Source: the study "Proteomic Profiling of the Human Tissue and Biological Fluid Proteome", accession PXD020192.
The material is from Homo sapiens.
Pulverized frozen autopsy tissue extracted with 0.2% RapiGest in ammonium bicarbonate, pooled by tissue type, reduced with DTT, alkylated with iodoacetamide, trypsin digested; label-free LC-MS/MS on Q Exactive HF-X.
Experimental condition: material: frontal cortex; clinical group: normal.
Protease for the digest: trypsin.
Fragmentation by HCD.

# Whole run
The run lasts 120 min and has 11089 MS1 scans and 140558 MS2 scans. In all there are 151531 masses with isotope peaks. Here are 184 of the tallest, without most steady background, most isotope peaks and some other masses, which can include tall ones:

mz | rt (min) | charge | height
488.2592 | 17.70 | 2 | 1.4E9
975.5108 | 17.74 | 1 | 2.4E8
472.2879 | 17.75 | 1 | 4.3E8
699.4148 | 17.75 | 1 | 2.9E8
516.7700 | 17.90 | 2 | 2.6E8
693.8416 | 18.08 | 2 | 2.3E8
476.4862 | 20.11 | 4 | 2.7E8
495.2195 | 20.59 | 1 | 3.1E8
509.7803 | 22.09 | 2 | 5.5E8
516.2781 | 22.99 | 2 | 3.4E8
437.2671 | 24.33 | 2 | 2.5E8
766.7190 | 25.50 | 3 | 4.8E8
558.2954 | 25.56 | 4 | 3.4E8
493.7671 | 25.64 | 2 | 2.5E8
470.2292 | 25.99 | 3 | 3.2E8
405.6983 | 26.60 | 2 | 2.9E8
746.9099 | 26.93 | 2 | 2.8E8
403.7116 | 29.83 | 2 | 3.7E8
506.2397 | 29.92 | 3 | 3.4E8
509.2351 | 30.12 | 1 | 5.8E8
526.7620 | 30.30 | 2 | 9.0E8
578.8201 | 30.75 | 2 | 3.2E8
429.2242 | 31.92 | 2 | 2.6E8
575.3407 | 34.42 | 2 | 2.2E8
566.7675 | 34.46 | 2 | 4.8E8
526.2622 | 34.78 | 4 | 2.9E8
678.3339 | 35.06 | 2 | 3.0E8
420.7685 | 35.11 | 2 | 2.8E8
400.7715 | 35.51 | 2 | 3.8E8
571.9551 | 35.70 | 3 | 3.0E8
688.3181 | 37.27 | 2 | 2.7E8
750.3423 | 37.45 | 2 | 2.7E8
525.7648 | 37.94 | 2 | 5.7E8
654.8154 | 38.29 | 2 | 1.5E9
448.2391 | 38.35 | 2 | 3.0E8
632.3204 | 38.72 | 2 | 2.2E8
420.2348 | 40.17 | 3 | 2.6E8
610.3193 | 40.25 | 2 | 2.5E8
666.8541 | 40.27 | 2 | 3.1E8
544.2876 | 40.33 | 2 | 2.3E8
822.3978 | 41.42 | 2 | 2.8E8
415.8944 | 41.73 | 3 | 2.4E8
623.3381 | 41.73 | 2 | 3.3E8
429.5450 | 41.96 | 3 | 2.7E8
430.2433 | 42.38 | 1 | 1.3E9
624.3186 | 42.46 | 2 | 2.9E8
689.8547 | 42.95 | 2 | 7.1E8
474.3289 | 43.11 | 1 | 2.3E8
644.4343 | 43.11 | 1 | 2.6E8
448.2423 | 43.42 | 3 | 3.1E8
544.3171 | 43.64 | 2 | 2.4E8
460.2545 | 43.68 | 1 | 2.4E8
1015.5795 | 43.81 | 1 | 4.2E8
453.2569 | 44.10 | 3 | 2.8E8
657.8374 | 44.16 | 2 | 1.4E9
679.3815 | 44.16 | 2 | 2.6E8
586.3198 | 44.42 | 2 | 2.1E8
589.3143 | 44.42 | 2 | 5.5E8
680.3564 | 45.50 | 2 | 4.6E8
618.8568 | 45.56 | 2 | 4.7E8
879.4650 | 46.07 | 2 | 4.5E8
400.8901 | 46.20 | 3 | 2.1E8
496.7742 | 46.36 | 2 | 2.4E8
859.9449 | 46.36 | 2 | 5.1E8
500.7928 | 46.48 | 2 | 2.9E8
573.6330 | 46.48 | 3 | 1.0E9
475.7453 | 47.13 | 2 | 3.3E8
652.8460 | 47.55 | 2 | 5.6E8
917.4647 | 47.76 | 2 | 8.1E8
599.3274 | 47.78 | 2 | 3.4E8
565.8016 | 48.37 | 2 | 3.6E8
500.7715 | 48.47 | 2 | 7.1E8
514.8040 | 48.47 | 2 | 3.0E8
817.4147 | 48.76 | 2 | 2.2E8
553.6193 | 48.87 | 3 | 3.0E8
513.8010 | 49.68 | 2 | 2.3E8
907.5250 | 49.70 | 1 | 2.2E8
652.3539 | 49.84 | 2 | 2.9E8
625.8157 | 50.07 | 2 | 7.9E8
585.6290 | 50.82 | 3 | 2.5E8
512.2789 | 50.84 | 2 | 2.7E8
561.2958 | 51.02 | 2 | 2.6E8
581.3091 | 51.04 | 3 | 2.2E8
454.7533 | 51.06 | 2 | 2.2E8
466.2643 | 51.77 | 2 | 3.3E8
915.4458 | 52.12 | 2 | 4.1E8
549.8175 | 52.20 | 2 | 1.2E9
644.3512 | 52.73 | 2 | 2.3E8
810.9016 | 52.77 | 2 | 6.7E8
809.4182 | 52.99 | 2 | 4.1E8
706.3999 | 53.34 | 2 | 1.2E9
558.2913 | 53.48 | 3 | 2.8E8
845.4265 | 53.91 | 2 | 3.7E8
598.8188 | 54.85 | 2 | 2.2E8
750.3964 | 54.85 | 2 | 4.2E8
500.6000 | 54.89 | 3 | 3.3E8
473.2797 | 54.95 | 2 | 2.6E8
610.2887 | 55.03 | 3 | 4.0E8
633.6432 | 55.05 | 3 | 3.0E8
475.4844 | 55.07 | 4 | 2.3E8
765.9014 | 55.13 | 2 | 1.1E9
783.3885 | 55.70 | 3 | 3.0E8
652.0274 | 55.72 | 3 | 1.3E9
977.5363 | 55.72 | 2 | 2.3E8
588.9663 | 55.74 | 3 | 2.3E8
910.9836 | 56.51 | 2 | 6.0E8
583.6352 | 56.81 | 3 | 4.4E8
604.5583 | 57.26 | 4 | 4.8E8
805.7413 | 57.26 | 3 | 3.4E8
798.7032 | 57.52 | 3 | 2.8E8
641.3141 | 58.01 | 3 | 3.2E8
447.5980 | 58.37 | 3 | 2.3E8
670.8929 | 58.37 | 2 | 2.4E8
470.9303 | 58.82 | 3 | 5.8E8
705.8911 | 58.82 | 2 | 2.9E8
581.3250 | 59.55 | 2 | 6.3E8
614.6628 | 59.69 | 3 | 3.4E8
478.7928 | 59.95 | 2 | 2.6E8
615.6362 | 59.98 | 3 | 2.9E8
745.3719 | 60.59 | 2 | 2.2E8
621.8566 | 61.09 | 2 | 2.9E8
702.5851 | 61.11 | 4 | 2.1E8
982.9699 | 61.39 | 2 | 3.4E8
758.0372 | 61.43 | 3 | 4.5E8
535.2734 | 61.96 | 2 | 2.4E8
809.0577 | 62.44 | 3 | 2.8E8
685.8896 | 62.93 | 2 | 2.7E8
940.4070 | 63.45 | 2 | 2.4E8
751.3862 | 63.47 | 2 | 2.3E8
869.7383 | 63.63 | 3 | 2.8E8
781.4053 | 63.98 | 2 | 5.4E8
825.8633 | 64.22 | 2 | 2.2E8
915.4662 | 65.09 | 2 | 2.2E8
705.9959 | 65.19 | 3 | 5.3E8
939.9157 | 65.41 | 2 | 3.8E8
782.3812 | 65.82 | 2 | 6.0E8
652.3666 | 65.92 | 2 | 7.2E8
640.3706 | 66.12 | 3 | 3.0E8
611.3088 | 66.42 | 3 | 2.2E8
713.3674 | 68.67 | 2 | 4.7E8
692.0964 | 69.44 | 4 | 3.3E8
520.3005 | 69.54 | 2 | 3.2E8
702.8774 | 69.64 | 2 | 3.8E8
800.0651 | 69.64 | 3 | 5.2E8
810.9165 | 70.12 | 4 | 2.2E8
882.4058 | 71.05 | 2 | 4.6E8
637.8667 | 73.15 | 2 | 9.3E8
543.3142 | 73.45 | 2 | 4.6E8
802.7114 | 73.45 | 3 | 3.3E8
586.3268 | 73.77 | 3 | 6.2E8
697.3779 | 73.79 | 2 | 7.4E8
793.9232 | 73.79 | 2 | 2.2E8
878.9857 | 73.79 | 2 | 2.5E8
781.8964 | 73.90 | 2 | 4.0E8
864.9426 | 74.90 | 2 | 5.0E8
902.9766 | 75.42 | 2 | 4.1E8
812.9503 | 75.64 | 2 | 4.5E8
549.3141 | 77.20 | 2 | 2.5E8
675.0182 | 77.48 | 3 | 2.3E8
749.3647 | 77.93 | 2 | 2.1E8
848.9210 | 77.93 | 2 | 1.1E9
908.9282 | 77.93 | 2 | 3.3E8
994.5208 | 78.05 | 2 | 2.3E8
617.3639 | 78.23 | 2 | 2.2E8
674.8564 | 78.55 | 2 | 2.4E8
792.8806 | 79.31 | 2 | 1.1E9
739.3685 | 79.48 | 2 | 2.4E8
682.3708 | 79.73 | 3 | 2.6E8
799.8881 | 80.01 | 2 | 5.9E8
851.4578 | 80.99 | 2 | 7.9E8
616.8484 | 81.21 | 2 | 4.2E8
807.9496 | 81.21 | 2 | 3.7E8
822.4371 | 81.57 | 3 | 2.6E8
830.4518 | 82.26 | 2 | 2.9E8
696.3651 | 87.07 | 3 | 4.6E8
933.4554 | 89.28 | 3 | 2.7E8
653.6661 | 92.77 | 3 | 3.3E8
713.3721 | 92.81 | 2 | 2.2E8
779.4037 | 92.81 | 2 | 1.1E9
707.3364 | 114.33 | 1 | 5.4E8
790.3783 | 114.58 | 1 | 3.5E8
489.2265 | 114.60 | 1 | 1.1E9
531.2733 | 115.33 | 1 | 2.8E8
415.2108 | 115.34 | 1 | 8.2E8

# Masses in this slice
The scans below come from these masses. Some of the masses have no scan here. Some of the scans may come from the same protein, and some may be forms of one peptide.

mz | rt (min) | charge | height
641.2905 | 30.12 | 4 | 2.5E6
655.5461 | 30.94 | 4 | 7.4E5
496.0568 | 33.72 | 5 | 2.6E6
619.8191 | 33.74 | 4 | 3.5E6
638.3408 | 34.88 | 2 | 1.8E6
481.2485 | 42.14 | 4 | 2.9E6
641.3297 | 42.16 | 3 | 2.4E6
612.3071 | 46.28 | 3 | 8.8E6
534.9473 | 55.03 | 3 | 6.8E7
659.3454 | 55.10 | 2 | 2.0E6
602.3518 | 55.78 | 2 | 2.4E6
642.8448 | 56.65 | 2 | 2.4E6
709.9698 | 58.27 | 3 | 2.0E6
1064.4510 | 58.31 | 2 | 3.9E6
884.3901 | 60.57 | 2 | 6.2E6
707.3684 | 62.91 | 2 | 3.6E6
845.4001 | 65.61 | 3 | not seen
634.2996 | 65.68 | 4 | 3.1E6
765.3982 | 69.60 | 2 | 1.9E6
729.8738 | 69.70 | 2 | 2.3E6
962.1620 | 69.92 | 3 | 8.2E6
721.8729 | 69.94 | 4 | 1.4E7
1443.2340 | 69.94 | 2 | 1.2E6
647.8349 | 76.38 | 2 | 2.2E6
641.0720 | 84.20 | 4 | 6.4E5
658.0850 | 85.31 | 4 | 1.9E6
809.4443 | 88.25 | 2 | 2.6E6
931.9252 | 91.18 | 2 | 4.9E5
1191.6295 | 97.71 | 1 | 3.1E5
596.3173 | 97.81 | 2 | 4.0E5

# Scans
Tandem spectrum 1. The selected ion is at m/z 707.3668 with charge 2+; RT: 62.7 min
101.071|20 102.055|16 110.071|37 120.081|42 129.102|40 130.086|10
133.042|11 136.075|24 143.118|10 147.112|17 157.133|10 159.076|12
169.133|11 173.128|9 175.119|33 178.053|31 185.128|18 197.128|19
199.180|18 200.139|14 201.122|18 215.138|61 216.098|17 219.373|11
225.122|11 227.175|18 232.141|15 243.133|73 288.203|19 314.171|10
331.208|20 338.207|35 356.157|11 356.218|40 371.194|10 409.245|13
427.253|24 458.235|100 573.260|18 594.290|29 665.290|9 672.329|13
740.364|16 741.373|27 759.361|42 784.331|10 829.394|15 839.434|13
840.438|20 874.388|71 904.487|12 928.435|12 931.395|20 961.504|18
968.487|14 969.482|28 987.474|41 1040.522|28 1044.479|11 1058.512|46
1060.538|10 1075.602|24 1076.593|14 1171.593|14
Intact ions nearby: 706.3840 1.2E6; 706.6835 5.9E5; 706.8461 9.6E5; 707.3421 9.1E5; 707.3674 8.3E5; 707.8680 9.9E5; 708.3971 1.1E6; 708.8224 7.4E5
Annotation: y1 = 175.12 | y2 = 232.14 | y4 = 458.24 | y5 = 573.26 | y6 = 672.33 | y7 = 759.36 | y8 = 874.39 | y9 = 987.47 | y10 = 1058.51 | y11 = 1171.59 | b2 = 243.13 | b3 = 356.22 | b4 = 427.25 | b2-H2O = 225.12 | b3-H2O = 338.21 | b4-H2O = 409.25 | a1 = 102.06 | a2 = 215.14 | int LA-CO = 157.13 | int LA = 185.13 | int LL-CO = 199.18 | int LL = 227.18
Putative IDs:
1. ELLALDSVDPEGR, 99%
Protein: BAG family molecular chaperone regulator 3 (BAG3, O95817)

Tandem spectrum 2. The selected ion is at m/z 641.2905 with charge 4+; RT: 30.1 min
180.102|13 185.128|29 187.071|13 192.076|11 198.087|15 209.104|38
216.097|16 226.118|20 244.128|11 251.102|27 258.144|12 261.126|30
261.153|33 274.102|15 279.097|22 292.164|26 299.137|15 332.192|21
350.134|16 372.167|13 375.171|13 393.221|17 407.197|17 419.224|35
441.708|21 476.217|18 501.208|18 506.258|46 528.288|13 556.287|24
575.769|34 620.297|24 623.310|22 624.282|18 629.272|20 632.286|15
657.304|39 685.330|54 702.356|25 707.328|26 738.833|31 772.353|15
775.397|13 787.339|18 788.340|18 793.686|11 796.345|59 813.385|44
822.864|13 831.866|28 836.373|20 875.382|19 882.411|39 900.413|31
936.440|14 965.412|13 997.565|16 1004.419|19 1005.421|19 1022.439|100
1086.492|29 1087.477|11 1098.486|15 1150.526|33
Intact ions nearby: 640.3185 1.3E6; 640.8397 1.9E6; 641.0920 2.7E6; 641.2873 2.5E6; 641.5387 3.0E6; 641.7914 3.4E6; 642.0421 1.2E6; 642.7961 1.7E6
Annotation: y2 = 261.15 | y3 = 332.19 | y4 = 419.22 | y5 = 506.26 | y6 = 620.30 | y7 = 707.33 | y8 = 836.37 | y9 = 965.41 | y10 = 1022.44 | y11 = 1150.53 | y11(2+) = 575.77 | y12(2+) = 657.30 | y13(2+) = 738.83 | y14(2+) = 796.35 | y15(2+) = 831.87 | y16(2+) = 875.38 | b2 = 185.13 | b4 = 393.22 | b5 = 556.29 | b6 = 685.33 | b7 = 813.39 | b7(2+) = 407.20 | b8 = 900.41 | b10 = 1086.49 | y2-NH3 = 244.13 | y10-H2O = 1004.42 | y10-NH3 = 1005.42 | y14-H2O(2+) = 787.34 | y15-H2O(2+) = 822.86 | b8-H2O = 882.41 | b8-H2O(2+) = 441.71 | a5 = 528.29 | int AD = 187.07 | int QS-H2O = 198.09 | int AH = 209.10 | int QS = 216.10 | int DY-CO = 251.10 | int SAD = 274.10 | int DY = 279.10 | int YK = 292.16 | int ADY = 350.13 | int AHY = 372.17 | int AHYE = 501.21
Putative IDs:
1. AIAHYEQSADYYKGEESNSSANK, 99%
Protein: Beta-soluble NSF attachment protein (NAPB, Q9H115) (or a close relative)

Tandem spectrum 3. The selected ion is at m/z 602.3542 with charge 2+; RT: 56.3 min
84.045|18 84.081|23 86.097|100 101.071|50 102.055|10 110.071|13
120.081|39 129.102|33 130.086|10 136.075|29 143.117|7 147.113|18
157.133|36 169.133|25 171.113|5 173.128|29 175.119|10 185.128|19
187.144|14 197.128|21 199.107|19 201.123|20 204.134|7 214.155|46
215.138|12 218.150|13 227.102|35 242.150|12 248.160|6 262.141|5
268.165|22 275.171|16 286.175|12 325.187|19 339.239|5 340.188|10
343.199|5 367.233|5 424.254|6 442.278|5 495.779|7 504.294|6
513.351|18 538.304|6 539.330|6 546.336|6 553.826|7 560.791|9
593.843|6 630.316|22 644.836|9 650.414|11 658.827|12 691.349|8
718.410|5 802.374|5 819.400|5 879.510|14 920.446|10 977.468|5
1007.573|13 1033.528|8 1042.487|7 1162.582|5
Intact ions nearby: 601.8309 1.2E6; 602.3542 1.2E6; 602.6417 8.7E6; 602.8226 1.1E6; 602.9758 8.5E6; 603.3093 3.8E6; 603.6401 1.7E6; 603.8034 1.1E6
Annotation: y1 = 147.11 | y4 = 513.35 | y5 = 650.41 | y7 = 879.51 | y8 = 1007.57 | y8(2+) = 504.29 | y9(2+) = 553.83 | b2 = 197.13 | b3 = 325.19 | b6 = 691.35 | y1-H2O = 129.10 | y1-NH3 = 130.09 | y8-NH3(2+) = 495.78 | a2 = 169.13 | precursor-NH3(2+) = 593.84 | imm. Q-NH3 = 84.05 | imm. K-NH3 = 84.08 | imm. L/I = 86.10 | imm. Q = 101.07 | imm. H = 110.07
Putative IDs:
1. PVQTQHPIRK, 99%
Protein: Glucose-6-phosphate isomerase (GPI, P06744)

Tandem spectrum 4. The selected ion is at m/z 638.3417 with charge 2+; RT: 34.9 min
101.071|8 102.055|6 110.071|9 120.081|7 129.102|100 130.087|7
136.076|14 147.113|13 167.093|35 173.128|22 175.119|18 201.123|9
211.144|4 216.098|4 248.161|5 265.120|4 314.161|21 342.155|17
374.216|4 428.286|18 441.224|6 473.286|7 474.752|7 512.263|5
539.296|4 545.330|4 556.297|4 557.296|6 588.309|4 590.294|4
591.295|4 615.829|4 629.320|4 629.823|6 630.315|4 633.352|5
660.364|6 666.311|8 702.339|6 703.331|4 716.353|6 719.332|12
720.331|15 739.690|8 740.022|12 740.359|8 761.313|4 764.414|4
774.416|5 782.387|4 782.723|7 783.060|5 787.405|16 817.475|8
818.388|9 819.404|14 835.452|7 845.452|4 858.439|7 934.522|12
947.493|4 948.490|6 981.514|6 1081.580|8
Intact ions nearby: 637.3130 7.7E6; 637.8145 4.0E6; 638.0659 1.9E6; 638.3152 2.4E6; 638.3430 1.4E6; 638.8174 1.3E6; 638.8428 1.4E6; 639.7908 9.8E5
Annotation: y1 = 147.11 | y2 = 248.16 | y7 = 764.41 | y8 = 835.45 | y9 = 934.52 | y10 = 1081.58 | b2 = 342.16 | b3 = 441.22 | b4 = 512.26 | y1-H2O = 129.10 | y1-NH3 = 130.09 | a1 = 167.09 | a2 = 314.16 | precursor-NH3(2+) = 629.82 | imm. H = 110.07 | imm. F = 120.08
Putative IDs:
1. (cam)-HFVALSTNTTK, 75%
2. H(cam)FVALSTNTTK, 10%
Protein: Glucose-6-phosphate isomerase (GPI, P06744)

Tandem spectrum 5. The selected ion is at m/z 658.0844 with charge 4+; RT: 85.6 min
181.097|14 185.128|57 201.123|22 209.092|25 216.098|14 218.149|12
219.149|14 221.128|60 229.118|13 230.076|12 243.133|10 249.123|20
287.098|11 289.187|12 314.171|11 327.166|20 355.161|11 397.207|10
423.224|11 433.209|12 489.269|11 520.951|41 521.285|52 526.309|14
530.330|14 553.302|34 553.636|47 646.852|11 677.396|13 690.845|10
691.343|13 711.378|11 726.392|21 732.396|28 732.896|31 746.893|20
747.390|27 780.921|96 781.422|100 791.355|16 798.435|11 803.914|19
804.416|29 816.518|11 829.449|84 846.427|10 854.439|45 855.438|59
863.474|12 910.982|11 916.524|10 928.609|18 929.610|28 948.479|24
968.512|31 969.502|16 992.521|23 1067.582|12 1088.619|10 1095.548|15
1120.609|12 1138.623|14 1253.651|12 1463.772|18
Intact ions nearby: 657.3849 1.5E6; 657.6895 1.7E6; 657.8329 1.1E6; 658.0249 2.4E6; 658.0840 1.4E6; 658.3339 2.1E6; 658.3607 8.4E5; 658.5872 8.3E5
Annotation: y2 = 218.15 | y3 = 289.19 | y5 = 530.33 | y6 = 677.40 | y7 = 863.47 | y8 = 992.52 | y9 = 1120.61 | y11(2+) = 646.85 | y12(2+) = 711.38 | y13(2+) = 746.89 | y14(2+) = 803.91 | y15(2+) = 854.44 | y16(2+) = 910.98 | b2 = 249.12 | y2-NH3 = 201.12 | b4-H2O = 433.21 | b7-H2O = 791.36 | a2 = 221.13 | y13(2+) iso1 = 747.39 | y14(2+) iso1 = 804.42
Putative IDs:
1. TFTTQETITNAETAKEWFLQAAK, 99%
Protein: Glucose-6-phosphate isomerase (GPI, P06744)

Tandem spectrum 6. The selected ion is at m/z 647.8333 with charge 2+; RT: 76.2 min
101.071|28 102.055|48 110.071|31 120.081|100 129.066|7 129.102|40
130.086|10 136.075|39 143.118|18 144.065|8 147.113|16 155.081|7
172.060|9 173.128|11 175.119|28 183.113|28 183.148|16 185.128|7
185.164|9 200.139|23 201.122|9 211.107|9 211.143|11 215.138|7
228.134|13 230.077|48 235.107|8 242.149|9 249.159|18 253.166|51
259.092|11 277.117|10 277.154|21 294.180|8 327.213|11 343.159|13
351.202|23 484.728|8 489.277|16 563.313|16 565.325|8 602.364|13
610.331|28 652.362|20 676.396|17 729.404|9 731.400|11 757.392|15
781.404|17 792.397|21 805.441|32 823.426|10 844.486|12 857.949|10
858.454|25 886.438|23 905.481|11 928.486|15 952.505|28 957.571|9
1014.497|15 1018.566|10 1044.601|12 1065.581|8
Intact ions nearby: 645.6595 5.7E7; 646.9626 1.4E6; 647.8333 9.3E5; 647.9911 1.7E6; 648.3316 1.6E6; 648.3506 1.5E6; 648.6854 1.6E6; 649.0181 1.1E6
Annotation: y1 = 175.12 | y5 = 563.31 | y6 = 676.40 | y7 = 805.44 | y8 = 952.51 | y9 = 1065.58 | b2 = 230.08 | b3 = 343.16 | imm. E = 102.06 | imm. F = 120.08
Putative IDs:
1. DNLFEIITSSR, 55%
2. DNLFEIVTTSR, 30%
3. anything else, 15%

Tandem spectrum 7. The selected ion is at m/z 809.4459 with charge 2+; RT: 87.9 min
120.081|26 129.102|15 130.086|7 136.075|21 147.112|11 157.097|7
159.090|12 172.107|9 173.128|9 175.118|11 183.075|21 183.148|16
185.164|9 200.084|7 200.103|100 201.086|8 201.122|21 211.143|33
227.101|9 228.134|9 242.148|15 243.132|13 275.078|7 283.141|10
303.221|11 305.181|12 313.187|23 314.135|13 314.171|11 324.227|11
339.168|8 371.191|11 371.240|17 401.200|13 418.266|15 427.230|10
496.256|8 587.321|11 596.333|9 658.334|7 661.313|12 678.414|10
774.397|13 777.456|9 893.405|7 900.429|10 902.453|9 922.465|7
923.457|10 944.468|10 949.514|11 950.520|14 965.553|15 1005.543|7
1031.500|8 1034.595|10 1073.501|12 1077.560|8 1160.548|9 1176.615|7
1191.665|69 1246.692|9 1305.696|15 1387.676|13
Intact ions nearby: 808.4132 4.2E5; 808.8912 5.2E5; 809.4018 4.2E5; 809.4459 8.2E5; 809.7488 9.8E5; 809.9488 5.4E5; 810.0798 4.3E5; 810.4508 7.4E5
Annotation: y1 = 147.11 | y3 = 305.18 | y4 = 418.27 | y6 = 678.41 | y9 = 965.55 | y11 = 1191.67 | y11(2+) = 596.33 | y12 = 1305.70 | b2 = 200.10 | b3 = 313.19 | b4 = 427.23 | y1-H2O = 129.10 | y1-NH3 = 130.09 | y11-H2O(2+) = 587.32 | b2-NH3 = 183.08 | b9-H2O = 922.47 | b9-NH3 = 923.46 | a2 = 172.11 | int SL-CO = 173.13 | int SL = 201.12 | int PE = 227.10 | int LN = 228.13 | int QL = 242.15 | int PES = 314.14 | int PESSLF = 661.31 | imm. F = 120.08
Putative IDs:
1. AQLNPESSLFIIASK, 99%
Protein: Glucose-6-phosphate isomerase (GPI, P06744)

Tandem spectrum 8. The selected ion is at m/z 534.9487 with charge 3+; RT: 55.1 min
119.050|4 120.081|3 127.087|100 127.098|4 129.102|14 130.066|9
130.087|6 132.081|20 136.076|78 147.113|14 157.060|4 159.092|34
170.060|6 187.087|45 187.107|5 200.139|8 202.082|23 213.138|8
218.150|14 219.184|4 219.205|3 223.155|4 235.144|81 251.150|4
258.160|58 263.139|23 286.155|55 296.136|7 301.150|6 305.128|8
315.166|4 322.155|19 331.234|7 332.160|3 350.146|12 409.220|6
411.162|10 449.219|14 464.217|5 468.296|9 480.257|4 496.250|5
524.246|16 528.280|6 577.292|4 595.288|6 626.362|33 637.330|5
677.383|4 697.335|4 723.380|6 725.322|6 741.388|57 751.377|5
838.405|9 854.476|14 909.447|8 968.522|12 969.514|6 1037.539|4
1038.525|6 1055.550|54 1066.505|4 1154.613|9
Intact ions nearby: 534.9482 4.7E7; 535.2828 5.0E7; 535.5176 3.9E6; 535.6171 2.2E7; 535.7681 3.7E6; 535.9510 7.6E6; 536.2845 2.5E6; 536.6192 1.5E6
Annotation: y1 = 147.11 | y2 = 218.15 | y3 = 331.23 | y4 = 468.30 | y6 = 626.36 | y7 = 741.39 | y8 = 854.48 | y9 = 968.52 | y10 = 1055.55 | y10(2+) = 528.28 | y11 = 1154.61 | b2 = 286.16 | b3 = 449.22 | y1-H2O = 129.10 | y1-NH3 = 130.09 | y2-H2O = 200.14 | y7-H2O = 723.38 | y10-H2O = 1037.54 | y10-NH3 = 1038.53 | a2 = 258.16 | int VS = 187.11 | int SN = 202.08 | int HI-CO = 223.16 | int YV-CO = 235.14 | int HI = 251.15 | int YV = 263.14 | int GTH = 296.14 | int VSN = 301.15 | int SNI = 315.17 | int GTHI = 409.22 | int DGTH = 411.16 | int YVSN = 464.22 | imm. Y = 136.08 | imm. W = 159.09
Putative IDs:
1. VWYVSNIDGTHIAK, 99%
Protein: Glucose-6-phosphate isomerase (GPI, P06744)

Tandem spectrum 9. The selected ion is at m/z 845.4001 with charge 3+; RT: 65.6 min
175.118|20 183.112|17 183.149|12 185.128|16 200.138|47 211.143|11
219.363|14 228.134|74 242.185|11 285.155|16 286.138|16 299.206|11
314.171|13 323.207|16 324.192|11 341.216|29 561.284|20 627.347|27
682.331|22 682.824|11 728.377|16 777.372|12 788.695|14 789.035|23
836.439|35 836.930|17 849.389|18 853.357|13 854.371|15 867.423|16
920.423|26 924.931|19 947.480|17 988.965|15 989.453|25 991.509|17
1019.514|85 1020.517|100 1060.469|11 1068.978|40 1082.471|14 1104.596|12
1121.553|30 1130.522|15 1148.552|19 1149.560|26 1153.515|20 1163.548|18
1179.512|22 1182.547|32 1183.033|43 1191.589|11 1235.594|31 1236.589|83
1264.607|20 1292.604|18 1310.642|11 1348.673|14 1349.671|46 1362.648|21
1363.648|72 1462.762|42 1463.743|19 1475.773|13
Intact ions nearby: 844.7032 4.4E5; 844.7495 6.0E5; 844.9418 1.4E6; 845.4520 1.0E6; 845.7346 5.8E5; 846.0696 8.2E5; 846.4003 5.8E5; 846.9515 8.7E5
Annotation: y1 = 175.12 | y11(2+) = 627.35 | y13(2+) = 728.38 | y15(2+) = 867.42 | y16(2+) = 924.93 | y17(2+) = 988.97 | y18(2+) = 1068.98 | y21(2+) = 1182.55 | y21(3+) = 788.70 | b3 = 228.13 | b4 = 285.16 | y14-NH3(2+) = 777.37 | y18-NH3(2+) = 1060.47 | a3 = 200.14 | y21(3+) iso1 = 789.04
Putative IDs:
1. AVGGIC(cam)QDYDSDKRFPAFGFGAR, 90%
Protein: Copine-6 (CPNE6, O95741)
Further peaks fit a co-eluting peptide: QVLLSEPEEAAALYR [z=2] - b3 = 341.22 | y9 = 1019.51 | y10 = 1148.55 | y11 = 1235.59 | y12 = 1348.67

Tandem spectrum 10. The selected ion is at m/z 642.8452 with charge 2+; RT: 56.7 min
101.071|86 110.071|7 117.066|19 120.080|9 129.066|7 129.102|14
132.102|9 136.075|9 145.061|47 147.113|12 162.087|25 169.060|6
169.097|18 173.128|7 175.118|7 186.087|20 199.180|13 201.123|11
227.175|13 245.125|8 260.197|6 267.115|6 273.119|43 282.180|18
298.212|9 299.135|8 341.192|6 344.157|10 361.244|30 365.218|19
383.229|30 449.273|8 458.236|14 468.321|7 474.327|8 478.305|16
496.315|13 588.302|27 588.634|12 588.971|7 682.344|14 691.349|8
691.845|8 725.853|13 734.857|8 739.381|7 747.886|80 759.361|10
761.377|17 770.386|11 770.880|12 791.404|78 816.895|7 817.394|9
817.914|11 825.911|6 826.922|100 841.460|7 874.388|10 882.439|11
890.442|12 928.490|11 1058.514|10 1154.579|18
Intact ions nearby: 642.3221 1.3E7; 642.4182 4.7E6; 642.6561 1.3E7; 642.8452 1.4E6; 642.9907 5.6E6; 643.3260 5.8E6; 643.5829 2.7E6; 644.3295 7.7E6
Compared with scan 1, this peptide measures about 129.04 Da lighter. The peaks in common include that scan's y1, y4, y7, y8 and y10. Shifted by that mass: that scan's b3 to 227.18 (b2 here), b4 to 298.21 (b3 here).
Annotation: y1 = 175.12 | y4 = 458.24 | y7 = 759.36 | y8 = 874.39 | y10 = 1058.51 | b2 = 227.18 | b3 = 298.21 | y3-NH3 = 344.16 | a2 = 199.18
Putative IDs:
1. LLALDSVDPEGR, 80%
2. anything else, 20%
Protein: BAG family molecular chaperone regulator 3 (BAG3, O95817), if the peptide is right

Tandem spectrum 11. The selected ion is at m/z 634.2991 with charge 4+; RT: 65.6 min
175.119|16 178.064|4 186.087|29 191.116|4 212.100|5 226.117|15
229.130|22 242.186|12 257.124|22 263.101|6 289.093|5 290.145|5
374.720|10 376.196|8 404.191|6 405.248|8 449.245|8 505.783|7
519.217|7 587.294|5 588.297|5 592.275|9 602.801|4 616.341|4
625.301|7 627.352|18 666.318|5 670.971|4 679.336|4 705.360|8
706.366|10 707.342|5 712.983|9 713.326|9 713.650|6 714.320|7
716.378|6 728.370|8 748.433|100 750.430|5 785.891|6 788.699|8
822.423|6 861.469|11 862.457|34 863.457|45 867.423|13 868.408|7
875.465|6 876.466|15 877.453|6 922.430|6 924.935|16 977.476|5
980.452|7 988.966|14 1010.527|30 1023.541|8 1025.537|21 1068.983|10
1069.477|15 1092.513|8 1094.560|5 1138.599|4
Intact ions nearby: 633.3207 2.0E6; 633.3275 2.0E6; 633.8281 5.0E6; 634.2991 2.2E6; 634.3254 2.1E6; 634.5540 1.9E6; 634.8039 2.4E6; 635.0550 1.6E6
Same neutral mass as scan 9, at another charge and at about the same time. The peaks in common include that scan's y1, y11(2+), y13(2+), y15(2+), y16(2+), y17(2+), y18(2+) and y21(3+).
Annotation: y1 = 175.12 | y8 = 822.42 | y11(2+) = 627.35 | y13(2+) = 728.37 | y14(2+) = 785.89 | y15(2+) = 867.42 | y16(2+) = 924.94 | y17(2+) = 988.97 | y18(2+) = 1068.98 | y18(3+) = 712.98 | y21(3+) = 788.70 | y2-NH3 = 229.13 | y17-NH3(2+) = 980.45 | y18(2+) iso1 = 1069.48
Putative IDs:
1. AVGGIC(cam)QDYDSDKRFPAFGFGAR, 90%
Protein: Copine-6 (CPNE6, O95741)
Further peaks fit a co-eluting peptide: AGGAFDPYTLVR [z=2] - b3 = 186.09 | b4 = 257.12 | b5 = 404.19 | b6 = 519.22 | y6 = 748.43 | y7 = 863.46 | y8 = 1010.53

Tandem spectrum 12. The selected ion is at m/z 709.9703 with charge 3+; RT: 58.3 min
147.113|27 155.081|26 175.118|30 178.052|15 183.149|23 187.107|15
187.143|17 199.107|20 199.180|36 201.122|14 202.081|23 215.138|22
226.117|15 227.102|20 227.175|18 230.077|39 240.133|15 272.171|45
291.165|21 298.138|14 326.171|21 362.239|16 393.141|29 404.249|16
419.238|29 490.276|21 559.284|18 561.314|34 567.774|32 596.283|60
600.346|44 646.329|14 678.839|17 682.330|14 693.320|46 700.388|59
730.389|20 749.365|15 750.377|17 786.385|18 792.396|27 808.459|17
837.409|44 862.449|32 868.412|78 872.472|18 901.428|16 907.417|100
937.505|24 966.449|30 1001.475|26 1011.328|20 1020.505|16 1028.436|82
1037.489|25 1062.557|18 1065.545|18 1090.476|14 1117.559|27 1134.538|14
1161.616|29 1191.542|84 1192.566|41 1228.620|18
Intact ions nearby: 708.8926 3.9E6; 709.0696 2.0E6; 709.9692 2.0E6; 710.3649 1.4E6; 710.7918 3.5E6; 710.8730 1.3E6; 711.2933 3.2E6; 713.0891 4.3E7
Annotation: y1 = 147.11 | y3 = 291.17 | y4 = 404.25 | y6 = 693.32 | y7 = 792.40 | y8 = 907.42 | y9 = 1020.51 | y10 = 1117.56 | y10(2+) = 559.28 | b9 = 1011.33
Putative IDs:
1. STNC(cam)FGDNDPIDVC(cam)EIGSK, 90%
Protein: Inorganic pyrophosphatase 2, mitochondrial (PPA2, Q9H2U2)
Further peaks fit a co-eluting peptide: NDYC(cam)C(cam)FAAFPR [z=2] - y1 = 175.12 | b2 = 230.08 | y2 = 272.17 | b3 = 393.14 | y3 = 419.24 | y4 = 490.28 | y5 = 561.31 | y7 = 868.41 | y8 = 1028.44

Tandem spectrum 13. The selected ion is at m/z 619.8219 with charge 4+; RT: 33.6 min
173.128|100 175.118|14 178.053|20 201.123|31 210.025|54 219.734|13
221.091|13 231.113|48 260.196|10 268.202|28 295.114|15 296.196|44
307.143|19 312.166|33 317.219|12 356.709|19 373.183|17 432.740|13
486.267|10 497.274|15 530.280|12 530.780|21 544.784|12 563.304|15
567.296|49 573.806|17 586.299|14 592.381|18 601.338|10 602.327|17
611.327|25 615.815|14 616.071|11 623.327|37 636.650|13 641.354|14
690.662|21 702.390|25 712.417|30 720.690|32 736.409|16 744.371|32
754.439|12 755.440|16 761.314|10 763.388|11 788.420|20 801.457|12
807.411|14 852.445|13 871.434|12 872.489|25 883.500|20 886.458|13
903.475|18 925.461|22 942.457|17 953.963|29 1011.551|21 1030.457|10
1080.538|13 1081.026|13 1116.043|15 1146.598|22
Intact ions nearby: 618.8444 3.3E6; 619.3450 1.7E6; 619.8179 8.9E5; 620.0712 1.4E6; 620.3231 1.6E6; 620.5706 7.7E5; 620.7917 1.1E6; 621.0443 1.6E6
Annotation: y3 = 317.22 | y9(2+) = 530.28 | y13(2+) = 763.39 | b3 = 373.18 | b4 = 486.27 | b5 = 623.33 | b5(2+) = 312.17 | b6 = 736.41 | b7(2+) = 432.74 | b9(2+) = 544.78 | b18(2+) = 1080.54 | b18(3+) = 720.69 | b19(2+) = 1116.04 | b19(3+) = 744.37
Putative IDs:
1. TRDLHIQSHISENRDEVEAVK, 99%
Protein: Guanine deaminase (GDA, Q9Y2T3)

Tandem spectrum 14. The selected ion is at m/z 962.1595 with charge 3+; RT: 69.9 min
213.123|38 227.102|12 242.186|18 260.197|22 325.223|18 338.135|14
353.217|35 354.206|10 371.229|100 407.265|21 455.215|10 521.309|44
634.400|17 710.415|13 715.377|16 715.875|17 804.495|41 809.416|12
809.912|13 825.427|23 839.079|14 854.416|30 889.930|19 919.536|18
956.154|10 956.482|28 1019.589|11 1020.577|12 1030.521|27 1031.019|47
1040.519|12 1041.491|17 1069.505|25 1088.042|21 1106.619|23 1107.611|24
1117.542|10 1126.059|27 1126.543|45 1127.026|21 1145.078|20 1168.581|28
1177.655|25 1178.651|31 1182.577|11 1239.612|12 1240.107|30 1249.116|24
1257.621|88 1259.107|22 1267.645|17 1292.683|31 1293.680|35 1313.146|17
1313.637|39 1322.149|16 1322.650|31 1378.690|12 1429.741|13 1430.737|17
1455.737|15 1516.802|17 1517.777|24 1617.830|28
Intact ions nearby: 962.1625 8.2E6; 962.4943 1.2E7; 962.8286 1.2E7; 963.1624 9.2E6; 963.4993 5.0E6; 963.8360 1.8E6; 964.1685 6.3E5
Annotation: y2 = 260.20 | y3 = 407.27 | y4 = 521.31 | y5 = 634.40 | y7 = 804.50 | y9 = 1019.59 | y10 = 1106.62 | y11 = 1177.66 | y12 = 1292.68 | y13 = 1429.74 | y13(2+) = 715.38 | y15 = 1617.83 | y15(2+) = 809.42 | y20(2+) = 1030.52 | y21(2+) = 1088.04 | y24(2+) = 1257.62 | y25(2+) = 1322.15 | y26(2+) = 1378.69 | b2 = 242.19 | b3 = 371.23 | b6 = 710.42 | b7 = 825.43 | b10 = 1040.52 | b11 = 1168.58 | b12 = 1267.65 | b14 = 1455.74 | b16(2+) = 854.42 | b17(2+) = 889.93 | b21(2+) = 1069.51 | b22(2+) = 1126.06 | b23(2+) = 1182.58 | b24(2+) = 1239.61 | b25(2+) = 1313.15 | y24-NH3(2+) = 1249.12 | y25-NH3(2+) = 1313.64 | b3-H2O = 353.22 | b3-NH3 = 354.21 | b22-NH3(2+) = 1117.54 | precursor-H2O(3+) = 956.15 | precursor-NH3(3+) = 956.48 | int EP = 227.10 | int PELD = 455.22 | y13(2+) iso1 = 715.88 | y15(2+) iso1 = 809.91 | y20(2+) iso1 = 1031.02 | y11 iso1 = 1178.65 | b24(2+) iso1 = 1240.11 | y12 iso1 = 1293.68 | y25(2+) iso1 = 1322.65 | y13 iso1 = 1430.74
Putative IDs:
1. KIEPELDGSAQVTSHDASTNGLINFIK, 99%
Protein: Glucose-6-phosphate isomerase (GPI, P06744)

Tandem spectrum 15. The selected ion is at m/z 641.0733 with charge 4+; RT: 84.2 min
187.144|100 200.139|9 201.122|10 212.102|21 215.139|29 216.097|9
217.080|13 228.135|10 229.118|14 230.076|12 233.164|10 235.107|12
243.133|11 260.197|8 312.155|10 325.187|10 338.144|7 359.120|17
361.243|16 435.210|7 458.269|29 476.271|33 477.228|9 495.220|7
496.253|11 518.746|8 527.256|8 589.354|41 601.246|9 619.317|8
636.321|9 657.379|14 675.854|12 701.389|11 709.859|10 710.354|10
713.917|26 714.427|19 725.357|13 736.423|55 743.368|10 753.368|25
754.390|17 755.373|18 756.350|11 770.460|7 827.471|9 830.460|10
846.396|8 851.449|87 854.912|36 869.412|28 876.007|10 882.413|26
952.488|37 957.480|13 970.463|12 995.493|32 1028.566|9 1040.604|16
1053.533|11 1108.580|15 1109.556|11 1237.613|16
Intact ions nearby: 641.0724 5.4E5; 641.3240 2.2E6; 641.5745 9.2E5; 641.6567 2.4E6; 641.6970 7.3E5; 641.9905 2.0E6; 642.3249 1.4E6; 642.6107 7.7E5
Annotation: no assignments
Putative IDs: unassigned

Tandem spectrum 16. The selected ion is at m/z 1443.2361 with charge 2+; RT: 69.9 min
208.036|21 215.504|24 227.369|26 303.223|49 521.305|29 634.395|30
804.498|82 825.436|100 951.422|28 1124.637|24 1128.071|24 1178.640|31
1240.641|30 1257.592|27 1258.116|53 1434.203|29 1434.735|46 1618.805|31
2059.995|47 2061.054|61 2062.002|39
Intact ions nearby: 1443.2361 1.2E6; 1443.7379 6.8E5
Relative to scan 14, this peptide measures about 1.00 Da heavier. Shared peaks include that scan's b7, y4, y5 and y7. Moved by the same mass, divided by the ion's charge: scan 14's y11 to 1178.64, y15 to 1618.81, y24(2+) to 1258.12.
Annotation: y4 = 521.31 | y5 = 634.40 | y7 = 804.50 | y11 = 1178.64 | y15 = 1618.81 | y24(2+) = 1258.12 | b7 = 825.44
Putative IDs:
1. KIEPELDGSAQVTSHDASTN(deam)GLINFIK, 90%
Protein: Glucose-6-phosphate isomerase (GPI, P06744)

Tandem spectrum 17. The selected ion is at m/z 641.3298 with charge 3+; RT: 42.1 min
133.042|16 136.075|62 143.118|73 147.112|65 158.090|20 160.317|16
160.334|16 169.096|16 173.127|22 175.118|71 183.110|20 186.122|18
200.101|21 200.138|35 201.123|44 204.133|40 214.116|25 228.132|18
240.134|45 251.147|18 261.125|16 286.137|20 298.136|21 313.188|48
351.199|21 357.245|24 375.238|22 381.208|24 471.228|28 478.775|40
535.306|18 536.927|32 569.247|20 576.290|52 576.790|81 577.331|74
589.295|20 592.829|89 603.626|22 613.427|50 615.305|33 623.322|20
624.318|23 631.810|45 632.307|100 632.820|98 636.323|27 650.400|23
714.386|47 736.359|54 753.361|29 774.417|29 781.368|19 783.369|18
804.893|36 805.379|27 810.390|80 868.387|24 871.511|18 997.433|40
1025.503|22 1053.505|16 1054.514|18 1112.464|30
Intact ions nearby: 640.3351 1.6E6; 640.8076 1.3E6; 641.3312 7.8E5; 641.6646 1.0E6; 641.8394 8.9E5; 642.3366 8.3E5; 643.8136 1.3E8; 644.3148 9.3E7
Annotation: y1 = 147.11 | y3 = 357.25 | y5 = 650.40 | y6(2+) = 375.24 | y12(2+) = 736.36 | y13(2+) = 804.89 | y13(3+) = 536.93 | b2 = 201.12 | b13(2+) = 783.37 | b2-H2O = 183.11 | a2 = 173.13 | imm. C(cam) = 133.04
Putative IDs:
1. LSLHSLC(cam)SC(cam)DVHRPLK, 90%
Protein: Copine-6 (CPNE6, O95741)

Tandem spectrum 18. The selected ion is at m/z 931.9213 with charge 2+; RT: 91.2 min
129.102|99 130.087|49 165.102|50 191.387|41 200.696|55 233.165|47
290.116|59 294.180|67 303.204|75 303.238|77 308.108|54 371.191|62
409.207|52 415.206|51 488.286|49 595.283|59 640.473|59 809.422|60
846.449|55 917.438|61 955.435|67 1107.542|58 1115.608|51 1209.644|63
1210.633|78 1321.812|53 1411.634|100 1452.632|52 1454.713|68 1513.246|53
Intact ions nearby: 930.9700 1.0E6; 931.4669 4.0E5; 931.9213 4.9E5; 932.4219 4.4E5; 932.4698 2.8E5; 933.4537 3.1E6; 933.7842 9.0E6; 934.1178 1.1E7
Annotation: y2 = 294.18 | y3 = 409.21 | y4 = 595.28 | y6 = 809.42 | y13 = 1454.71 | b2 = 308.11 | y1-H2O = 129.10 | y1-NH3 = 130.09
Putative IDs:
1. FC(cam)TTGIDGAMTIWDFK, 90%
Protein: Actin-related protein 2/3 complex subunit 1A (ARPC1A, Q92747)

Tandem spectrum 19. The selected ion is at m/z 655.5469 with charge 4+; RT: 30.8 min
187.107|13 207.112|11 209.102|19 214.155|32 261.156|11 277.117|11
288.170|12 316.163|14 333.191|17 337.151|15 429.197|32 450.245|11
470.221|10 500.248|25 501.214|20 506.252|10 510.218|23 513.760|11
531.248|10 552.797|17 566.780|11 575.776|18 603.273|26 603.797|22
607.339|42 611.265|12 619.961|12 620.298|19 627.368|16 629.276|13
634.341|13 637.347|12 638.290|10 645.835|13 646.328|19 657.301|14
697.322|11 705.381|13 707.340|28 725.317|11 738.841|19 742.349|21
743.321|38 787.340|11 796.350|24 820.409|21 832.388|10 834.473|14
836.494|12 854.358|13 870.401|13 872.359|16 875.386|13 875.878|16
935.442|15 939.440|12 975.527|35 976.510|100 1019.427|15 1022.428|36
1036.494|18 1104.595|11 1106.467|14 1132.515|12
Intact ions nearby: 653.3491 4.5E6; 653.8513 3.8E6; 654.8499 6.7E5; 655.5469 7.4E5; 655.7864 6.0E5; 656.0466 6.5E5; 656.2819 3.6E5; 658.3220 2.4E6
Annotation: y2 = 261.16 | y5 = 506.25 | y6 = 620.30 | y7 = 707.34 | y10 = 1022.43 | y11(2+) = 575.78 | y12(2+) = 657.30 | y13(2+) = 738.84 | y14(2+) = 796.35 | y16(2+) = 875.39 | b4 = 450.25 | b6 = 742.35 | b7 = 870.40 | b16(3+) = 638.29 | y6-NH3 = 603.27 | y11-H2O = 1132.52 | y14-H2O(2+) = 787.34 | b8-H2O = 939.44 | b8-H2O(2+) = 470.22 | a2 = 214.16
Putative IDs:
1. (cam)-AIAHYEQSADYYKGEESNSSANK, 35%
2. AIAH(cam)YEQSADYYKGEESNSSANK, 30%
3. anything else, 35%
Protein: Beta-soluble NSF attachment protein (NAPB, Q9H115) (or a close relative), if the peptide is right

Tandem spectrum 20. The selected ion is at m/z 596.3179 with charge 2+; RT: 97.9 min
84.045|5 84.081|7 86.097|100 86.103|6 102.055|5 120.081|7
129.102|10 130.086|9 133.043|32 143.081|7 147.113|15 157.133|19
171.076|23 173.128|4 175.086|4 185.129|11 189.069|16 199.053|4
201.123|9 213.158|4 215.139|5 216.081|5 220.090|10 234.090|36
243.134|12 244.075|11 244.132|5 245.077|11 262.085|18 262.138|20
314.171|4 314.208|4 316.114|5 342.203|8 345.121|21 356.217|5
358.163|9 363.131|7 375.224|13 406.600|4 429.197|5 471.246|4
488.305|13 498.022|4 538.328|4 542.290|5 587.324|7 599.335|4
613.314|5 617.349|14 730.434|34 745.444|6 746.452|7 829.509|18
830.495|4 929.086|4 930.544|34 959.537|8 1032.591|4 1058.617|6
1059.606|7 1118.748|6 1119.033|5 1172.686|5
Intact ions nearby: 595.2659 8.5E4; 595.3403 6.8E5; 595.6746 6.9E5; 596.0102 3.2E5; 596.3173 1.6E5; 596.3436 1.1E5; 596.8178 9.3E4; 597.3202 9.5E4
Annotation: y1 = 147.11 | y2 = 262.14 | y3 = 375.22 | y4 = 488.31 | y5 = 617.35 | y6 = 730.43 | y7 = 829.51 | y8 = 930.54 | b2 = 262.09 | b3 = 363.13 | y1-H2O = 129.10 | y1-NH3 = 130.09 | y2-H2O = 244.13 | y5-H2O = 599.34 | b2-H2O = 244.08 | b3-H2O = 345.12 | a1 = 133.04 | a2 = 234.09 | precursor-H2O(2+) = 587.32 | int TV-CO = 173.13 | int TV = 201.12 | int VL = 213.16 | int LE-CO = 215.14 | int LE = 243.13 | int TVL = 314.21 | int VLE = 342.20 | int LEL = 356.22 | int ELLD = 471.25 | imm. E-H2O = 84.05 | imm. K-NH3 = 84.08 | imm. L/I = 86.10 | imm. E = 102.06
Putative IDs:
1. C(cam)TTVLELLDK, 99%
Protein: 14-3-3 protein theta (YWHAQ, P27348)

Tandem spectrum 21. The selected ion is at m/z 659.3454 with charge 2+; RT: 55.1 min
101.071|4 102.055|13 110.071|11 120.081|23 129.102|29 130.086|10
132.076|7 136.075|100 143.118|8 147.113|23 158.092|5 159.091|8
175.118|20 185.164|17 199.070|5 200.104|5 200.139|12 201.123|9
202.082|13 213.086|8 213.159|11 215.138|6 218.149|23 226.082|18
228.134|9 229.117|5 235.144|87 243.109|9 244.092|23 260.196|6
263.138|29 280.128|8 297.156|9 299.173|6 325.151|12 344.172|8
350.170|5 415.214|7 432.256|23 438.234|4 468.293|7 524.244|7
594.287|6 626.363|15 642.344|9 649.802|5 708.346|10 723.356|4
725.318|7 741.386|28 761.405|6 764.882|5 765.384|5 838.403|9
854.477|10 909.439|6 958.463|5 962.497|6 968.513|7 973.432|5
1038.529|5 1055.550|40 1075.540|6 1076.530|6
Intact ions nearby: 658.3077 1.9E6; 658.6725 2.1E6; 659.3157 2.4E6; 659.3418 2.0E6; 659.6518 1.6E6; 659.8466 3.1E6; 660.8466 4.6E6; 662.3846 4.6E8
Compared with scan 8, the neutral mass is about 285.15 Da lighter. Recurring here: scan 8's y1, y2, y4, y6, y7, y8, y9 and y10.
Annotation: y1 = 147.11 | y2 = 218.15 | y4 = 468.29 | y6 = 626.36 | y7 = 741.39 | y8 = 854.48 | y9 = 968.51 | y10 = 1055.55 | b2 = 263.14 | b3 = 350.17 | y1-H2O = 129.10 | y1-NH3 = 130.09 | y2-H2O = 200.14 | y2-NH3 = 201.12 | a2 = 235.14 | int SN = 202.08 | int NI = 228.13 | int ID = 229.12 | imm. H = 110.07 | imm. Y = 136.08
Putative IDs:
1. YVSNIDGTHIAK, 99%
Protein: Glucose-6-phosphate isomerase (GPI, P06744)

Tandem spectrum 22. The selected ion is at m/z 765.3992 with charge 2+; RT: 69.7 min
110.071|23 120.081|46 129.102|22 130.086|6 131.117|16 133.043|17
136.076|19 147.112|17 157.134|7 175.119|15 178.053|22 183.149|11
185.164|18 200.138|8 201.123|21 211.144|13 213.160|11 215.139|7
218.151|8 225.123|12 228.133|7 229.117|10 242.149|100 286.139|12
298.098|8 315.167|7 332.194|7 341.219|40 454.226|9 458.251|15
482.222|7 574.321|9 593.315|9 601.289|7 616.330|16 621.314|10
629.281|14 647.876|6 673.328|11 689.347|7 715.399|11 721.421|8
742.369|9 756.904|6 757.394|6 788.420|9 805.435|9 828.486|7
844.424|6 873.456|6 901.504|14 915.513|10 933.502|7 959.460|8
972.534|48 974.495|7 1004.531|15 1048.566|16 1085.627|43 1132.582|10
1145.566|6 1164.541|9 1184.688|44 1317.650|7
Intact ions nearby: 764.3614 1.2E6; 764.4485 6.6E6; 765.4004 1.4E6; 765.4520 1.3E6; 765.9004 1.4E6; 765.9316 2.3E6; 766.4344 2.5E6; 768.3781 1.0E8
Annotation: y1 = 147.11 | y2 = 218.15 | y3 = 332.19 | y5 = 574.32 | y6 = 689.35 | y7 = 788.42 | y8 = 901.50 | y9 = 1048.57 | y10(2+) = 593.32 | y11(2+) = 673.33 | b4 = 482.22 | b5 = 629.28 | b6 = 742.37 | y1-H2O = 129.10 | y1-NH3 = 130.09 | y2-H2O = 200.14 | y2-NH3 = 201.12 | y3-NH3 = 315.17 | a2 = 157.13 | a4 = 454.23 | a5 = 601.29 | imm. H = 110.07 | imm. F = 120.08 | imm. C(cam) = 133.04
Putative IDs:
1. ALC(cam)HFIVDELNAK, 90%
Protein: Beta-soluble NSF attachment protein (NAPB, Q9H115)

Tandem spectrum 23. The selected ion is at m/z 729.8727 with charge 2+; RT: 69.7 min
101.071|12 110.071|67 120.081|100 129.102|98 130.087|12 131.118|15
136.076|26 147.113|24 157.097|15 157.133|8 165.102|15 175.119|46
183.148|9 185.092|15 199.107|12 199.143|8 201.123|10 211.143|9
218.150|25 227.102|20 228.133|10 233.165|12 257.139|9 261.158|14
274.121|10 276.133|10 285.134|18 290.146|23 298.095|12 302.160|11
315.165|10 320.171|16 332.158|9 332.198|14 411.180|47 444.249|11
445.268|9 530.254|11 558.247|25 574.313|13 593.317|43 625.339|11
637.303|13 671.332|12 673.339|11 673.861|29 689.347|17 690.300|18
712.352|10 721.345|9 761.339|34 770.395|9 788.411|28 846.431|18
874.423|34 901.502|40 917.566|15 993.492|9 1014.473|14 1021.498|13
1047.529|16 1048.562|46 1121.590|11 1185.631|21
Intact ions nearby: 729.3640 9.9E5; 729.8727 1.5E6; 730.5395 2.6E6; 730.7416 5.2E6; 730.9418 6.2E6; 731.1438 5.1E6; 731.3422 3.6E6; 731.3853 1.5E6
Compared with scan 22, the neutral mass is about 71.05 Da lighter. The peaks in common include that scan's y3, y5, y6, y7, y8, y9, y10(2+) and y11(2+). Shifted by that mass: scan 22's b6 to 671.33 (b5 here).
Annotation: y1 = 147.11 | y2 = 218.15 | y3 = 332.20 | y4 = 445.27 | y5 = 574.31 | y6 = 689.35 | y7 = 788.41 | y8 = 901.50 | y9 = 1048.56 | y10 = 1185.63 | y10(2+) = 593.32 | y11(2+) = 673.34 | b2 = 274.12 | b3 = 411.18 | b4 = 558.25 | b5 = 671.33 | b6 = 770.40 | b8 = 1014.47 | y1-H2O = 129.10 | y1-NH3 = 130.09 | y2-NH3 = 201.12 | y3-NH3 = 315.17 | a4 = 530.25 | int LN = 228.13 | int FI-CO = 233.17 | int HF-CO = 257.14 | int FI = 261.16 | int HF = 285.13 | int C(cam)H = 298.10 | imm. H = 110.07 | imm. F = 120.08
Putative IDs:
1. LC(cam)HFIVDELNAK, 99%
Protein: Beta-soluble NSF attachment protein (NAPB, Q9H115)

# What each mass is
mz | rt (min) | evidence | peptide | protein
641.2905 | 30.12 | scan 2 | AIAHYEQSADYYKGEESNSSANK | NAPB (or a close relative)
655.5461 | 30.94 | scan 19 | (cam)-AIAHYEQSADYYKGEESNSSANK (only a guess) | NAPB (or a close relative), if the peptide is right
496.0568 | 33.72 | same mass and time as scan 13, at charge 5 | TRDLHIQSHISENRDEVEAVK | GDA
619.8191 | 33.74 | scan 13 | TRDLHIQSHISENRDEVEAVK | GDA
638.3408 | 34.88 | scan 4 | (cam)-HFVALSTNTTK (site uncertain) | GPI
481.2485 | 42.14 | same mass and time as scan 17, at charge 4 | LSLHSLC(cam)SC(cam)DVHRPLK | CPNE6
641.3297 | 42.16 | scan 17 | LSLHSLC(cam)SC(cam)DVHRPLK | CPNE6
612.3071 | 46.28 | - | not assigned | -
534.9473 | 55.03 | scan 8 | VWYVSNIDGTHIAK | GPI
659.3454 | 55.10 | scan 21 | YVSNIDGTHIAK | GPI
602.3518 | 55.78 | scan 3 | PVQTQHPIRK | GPI
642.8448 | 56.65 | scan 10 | LLALDSVDPEGR (uncertain) | BAG3, if the peptide is right
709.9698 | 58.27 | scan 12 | STNC(cam)FGDNDPIDVC(cam)EIGSK | PPA2
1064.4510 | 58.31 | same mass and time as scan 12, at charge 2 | STNC(cam)FGDNDPIDVC(cam)EIGSK | PPA2
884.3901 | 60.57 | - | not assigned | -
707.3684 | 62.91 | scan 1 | ELLALDSVDPEGR | BAG3
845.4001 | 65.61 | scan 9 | AVGGIC(cam)QDYDSDKRFPAFGFGAR | CPNE6
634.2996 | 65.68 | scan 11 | AVGGIC(cam)QDYDSDKRFPAFGFGAR | CPNE6
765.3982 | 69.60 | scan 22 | ALC(cam)HFIVDELNAK | NAPB
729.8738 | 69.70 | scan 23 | LC(cam)HFIVDELNAK | NAPB
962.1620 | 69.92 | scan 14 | KIEPELDGSAQVTSHDASTNGLINFIK | GPI
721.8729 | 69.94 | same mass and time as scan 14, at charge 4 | KIEPELDGSAQVTSHDASTNGLINFIK | GPI
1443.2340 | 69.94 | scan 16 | KIEPELDGSAQVTSHDASTN(deam)GLINFIK | GPI
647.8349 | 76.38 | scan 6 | DNLFEIITSSR (uncertain) | -
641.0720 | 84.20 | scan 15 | not assigned | -
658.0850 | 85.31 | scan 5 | TFTTQETITNAETAKEWFLQAAK | GPI
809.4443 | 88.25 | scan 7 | AQLNPESSLFIIASK | GPI
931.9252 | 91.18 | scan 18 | FC(cam)TTGIDGAMTIWDFK | ARPC1A
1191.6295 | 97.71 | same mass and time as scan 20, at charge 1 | C(cam)TTVLELLDK | YWHAQ
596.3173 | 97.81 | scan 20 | C(cam)TTVLELLDK | YWHAQ

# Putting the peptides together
- Scans 2, 22 and 23: 3 peptides of Beta-soluble NSF attachment protein (NAPB, Q9H115). These scans cover residues 141-163 and 210-222 of its 298 residues. 1 of the peptides could also come from a close relative. Scan 19 may belong here too.
- Scans 3, 4, 5, 7, 8, 14, 16 and 21: 7 peptides of Glucose-6-phosphate isomerase (GPI, P06744). These scans cover residues 181-194, 197-234, 242-252, 409-418 and 524-550 of its 558 residues.
- Scans 9, 11 and 17: 2 peptides of Copine-6 (CPNE6, O95741). These scans cover residues 209-224 and 343-365 of its 557 residues.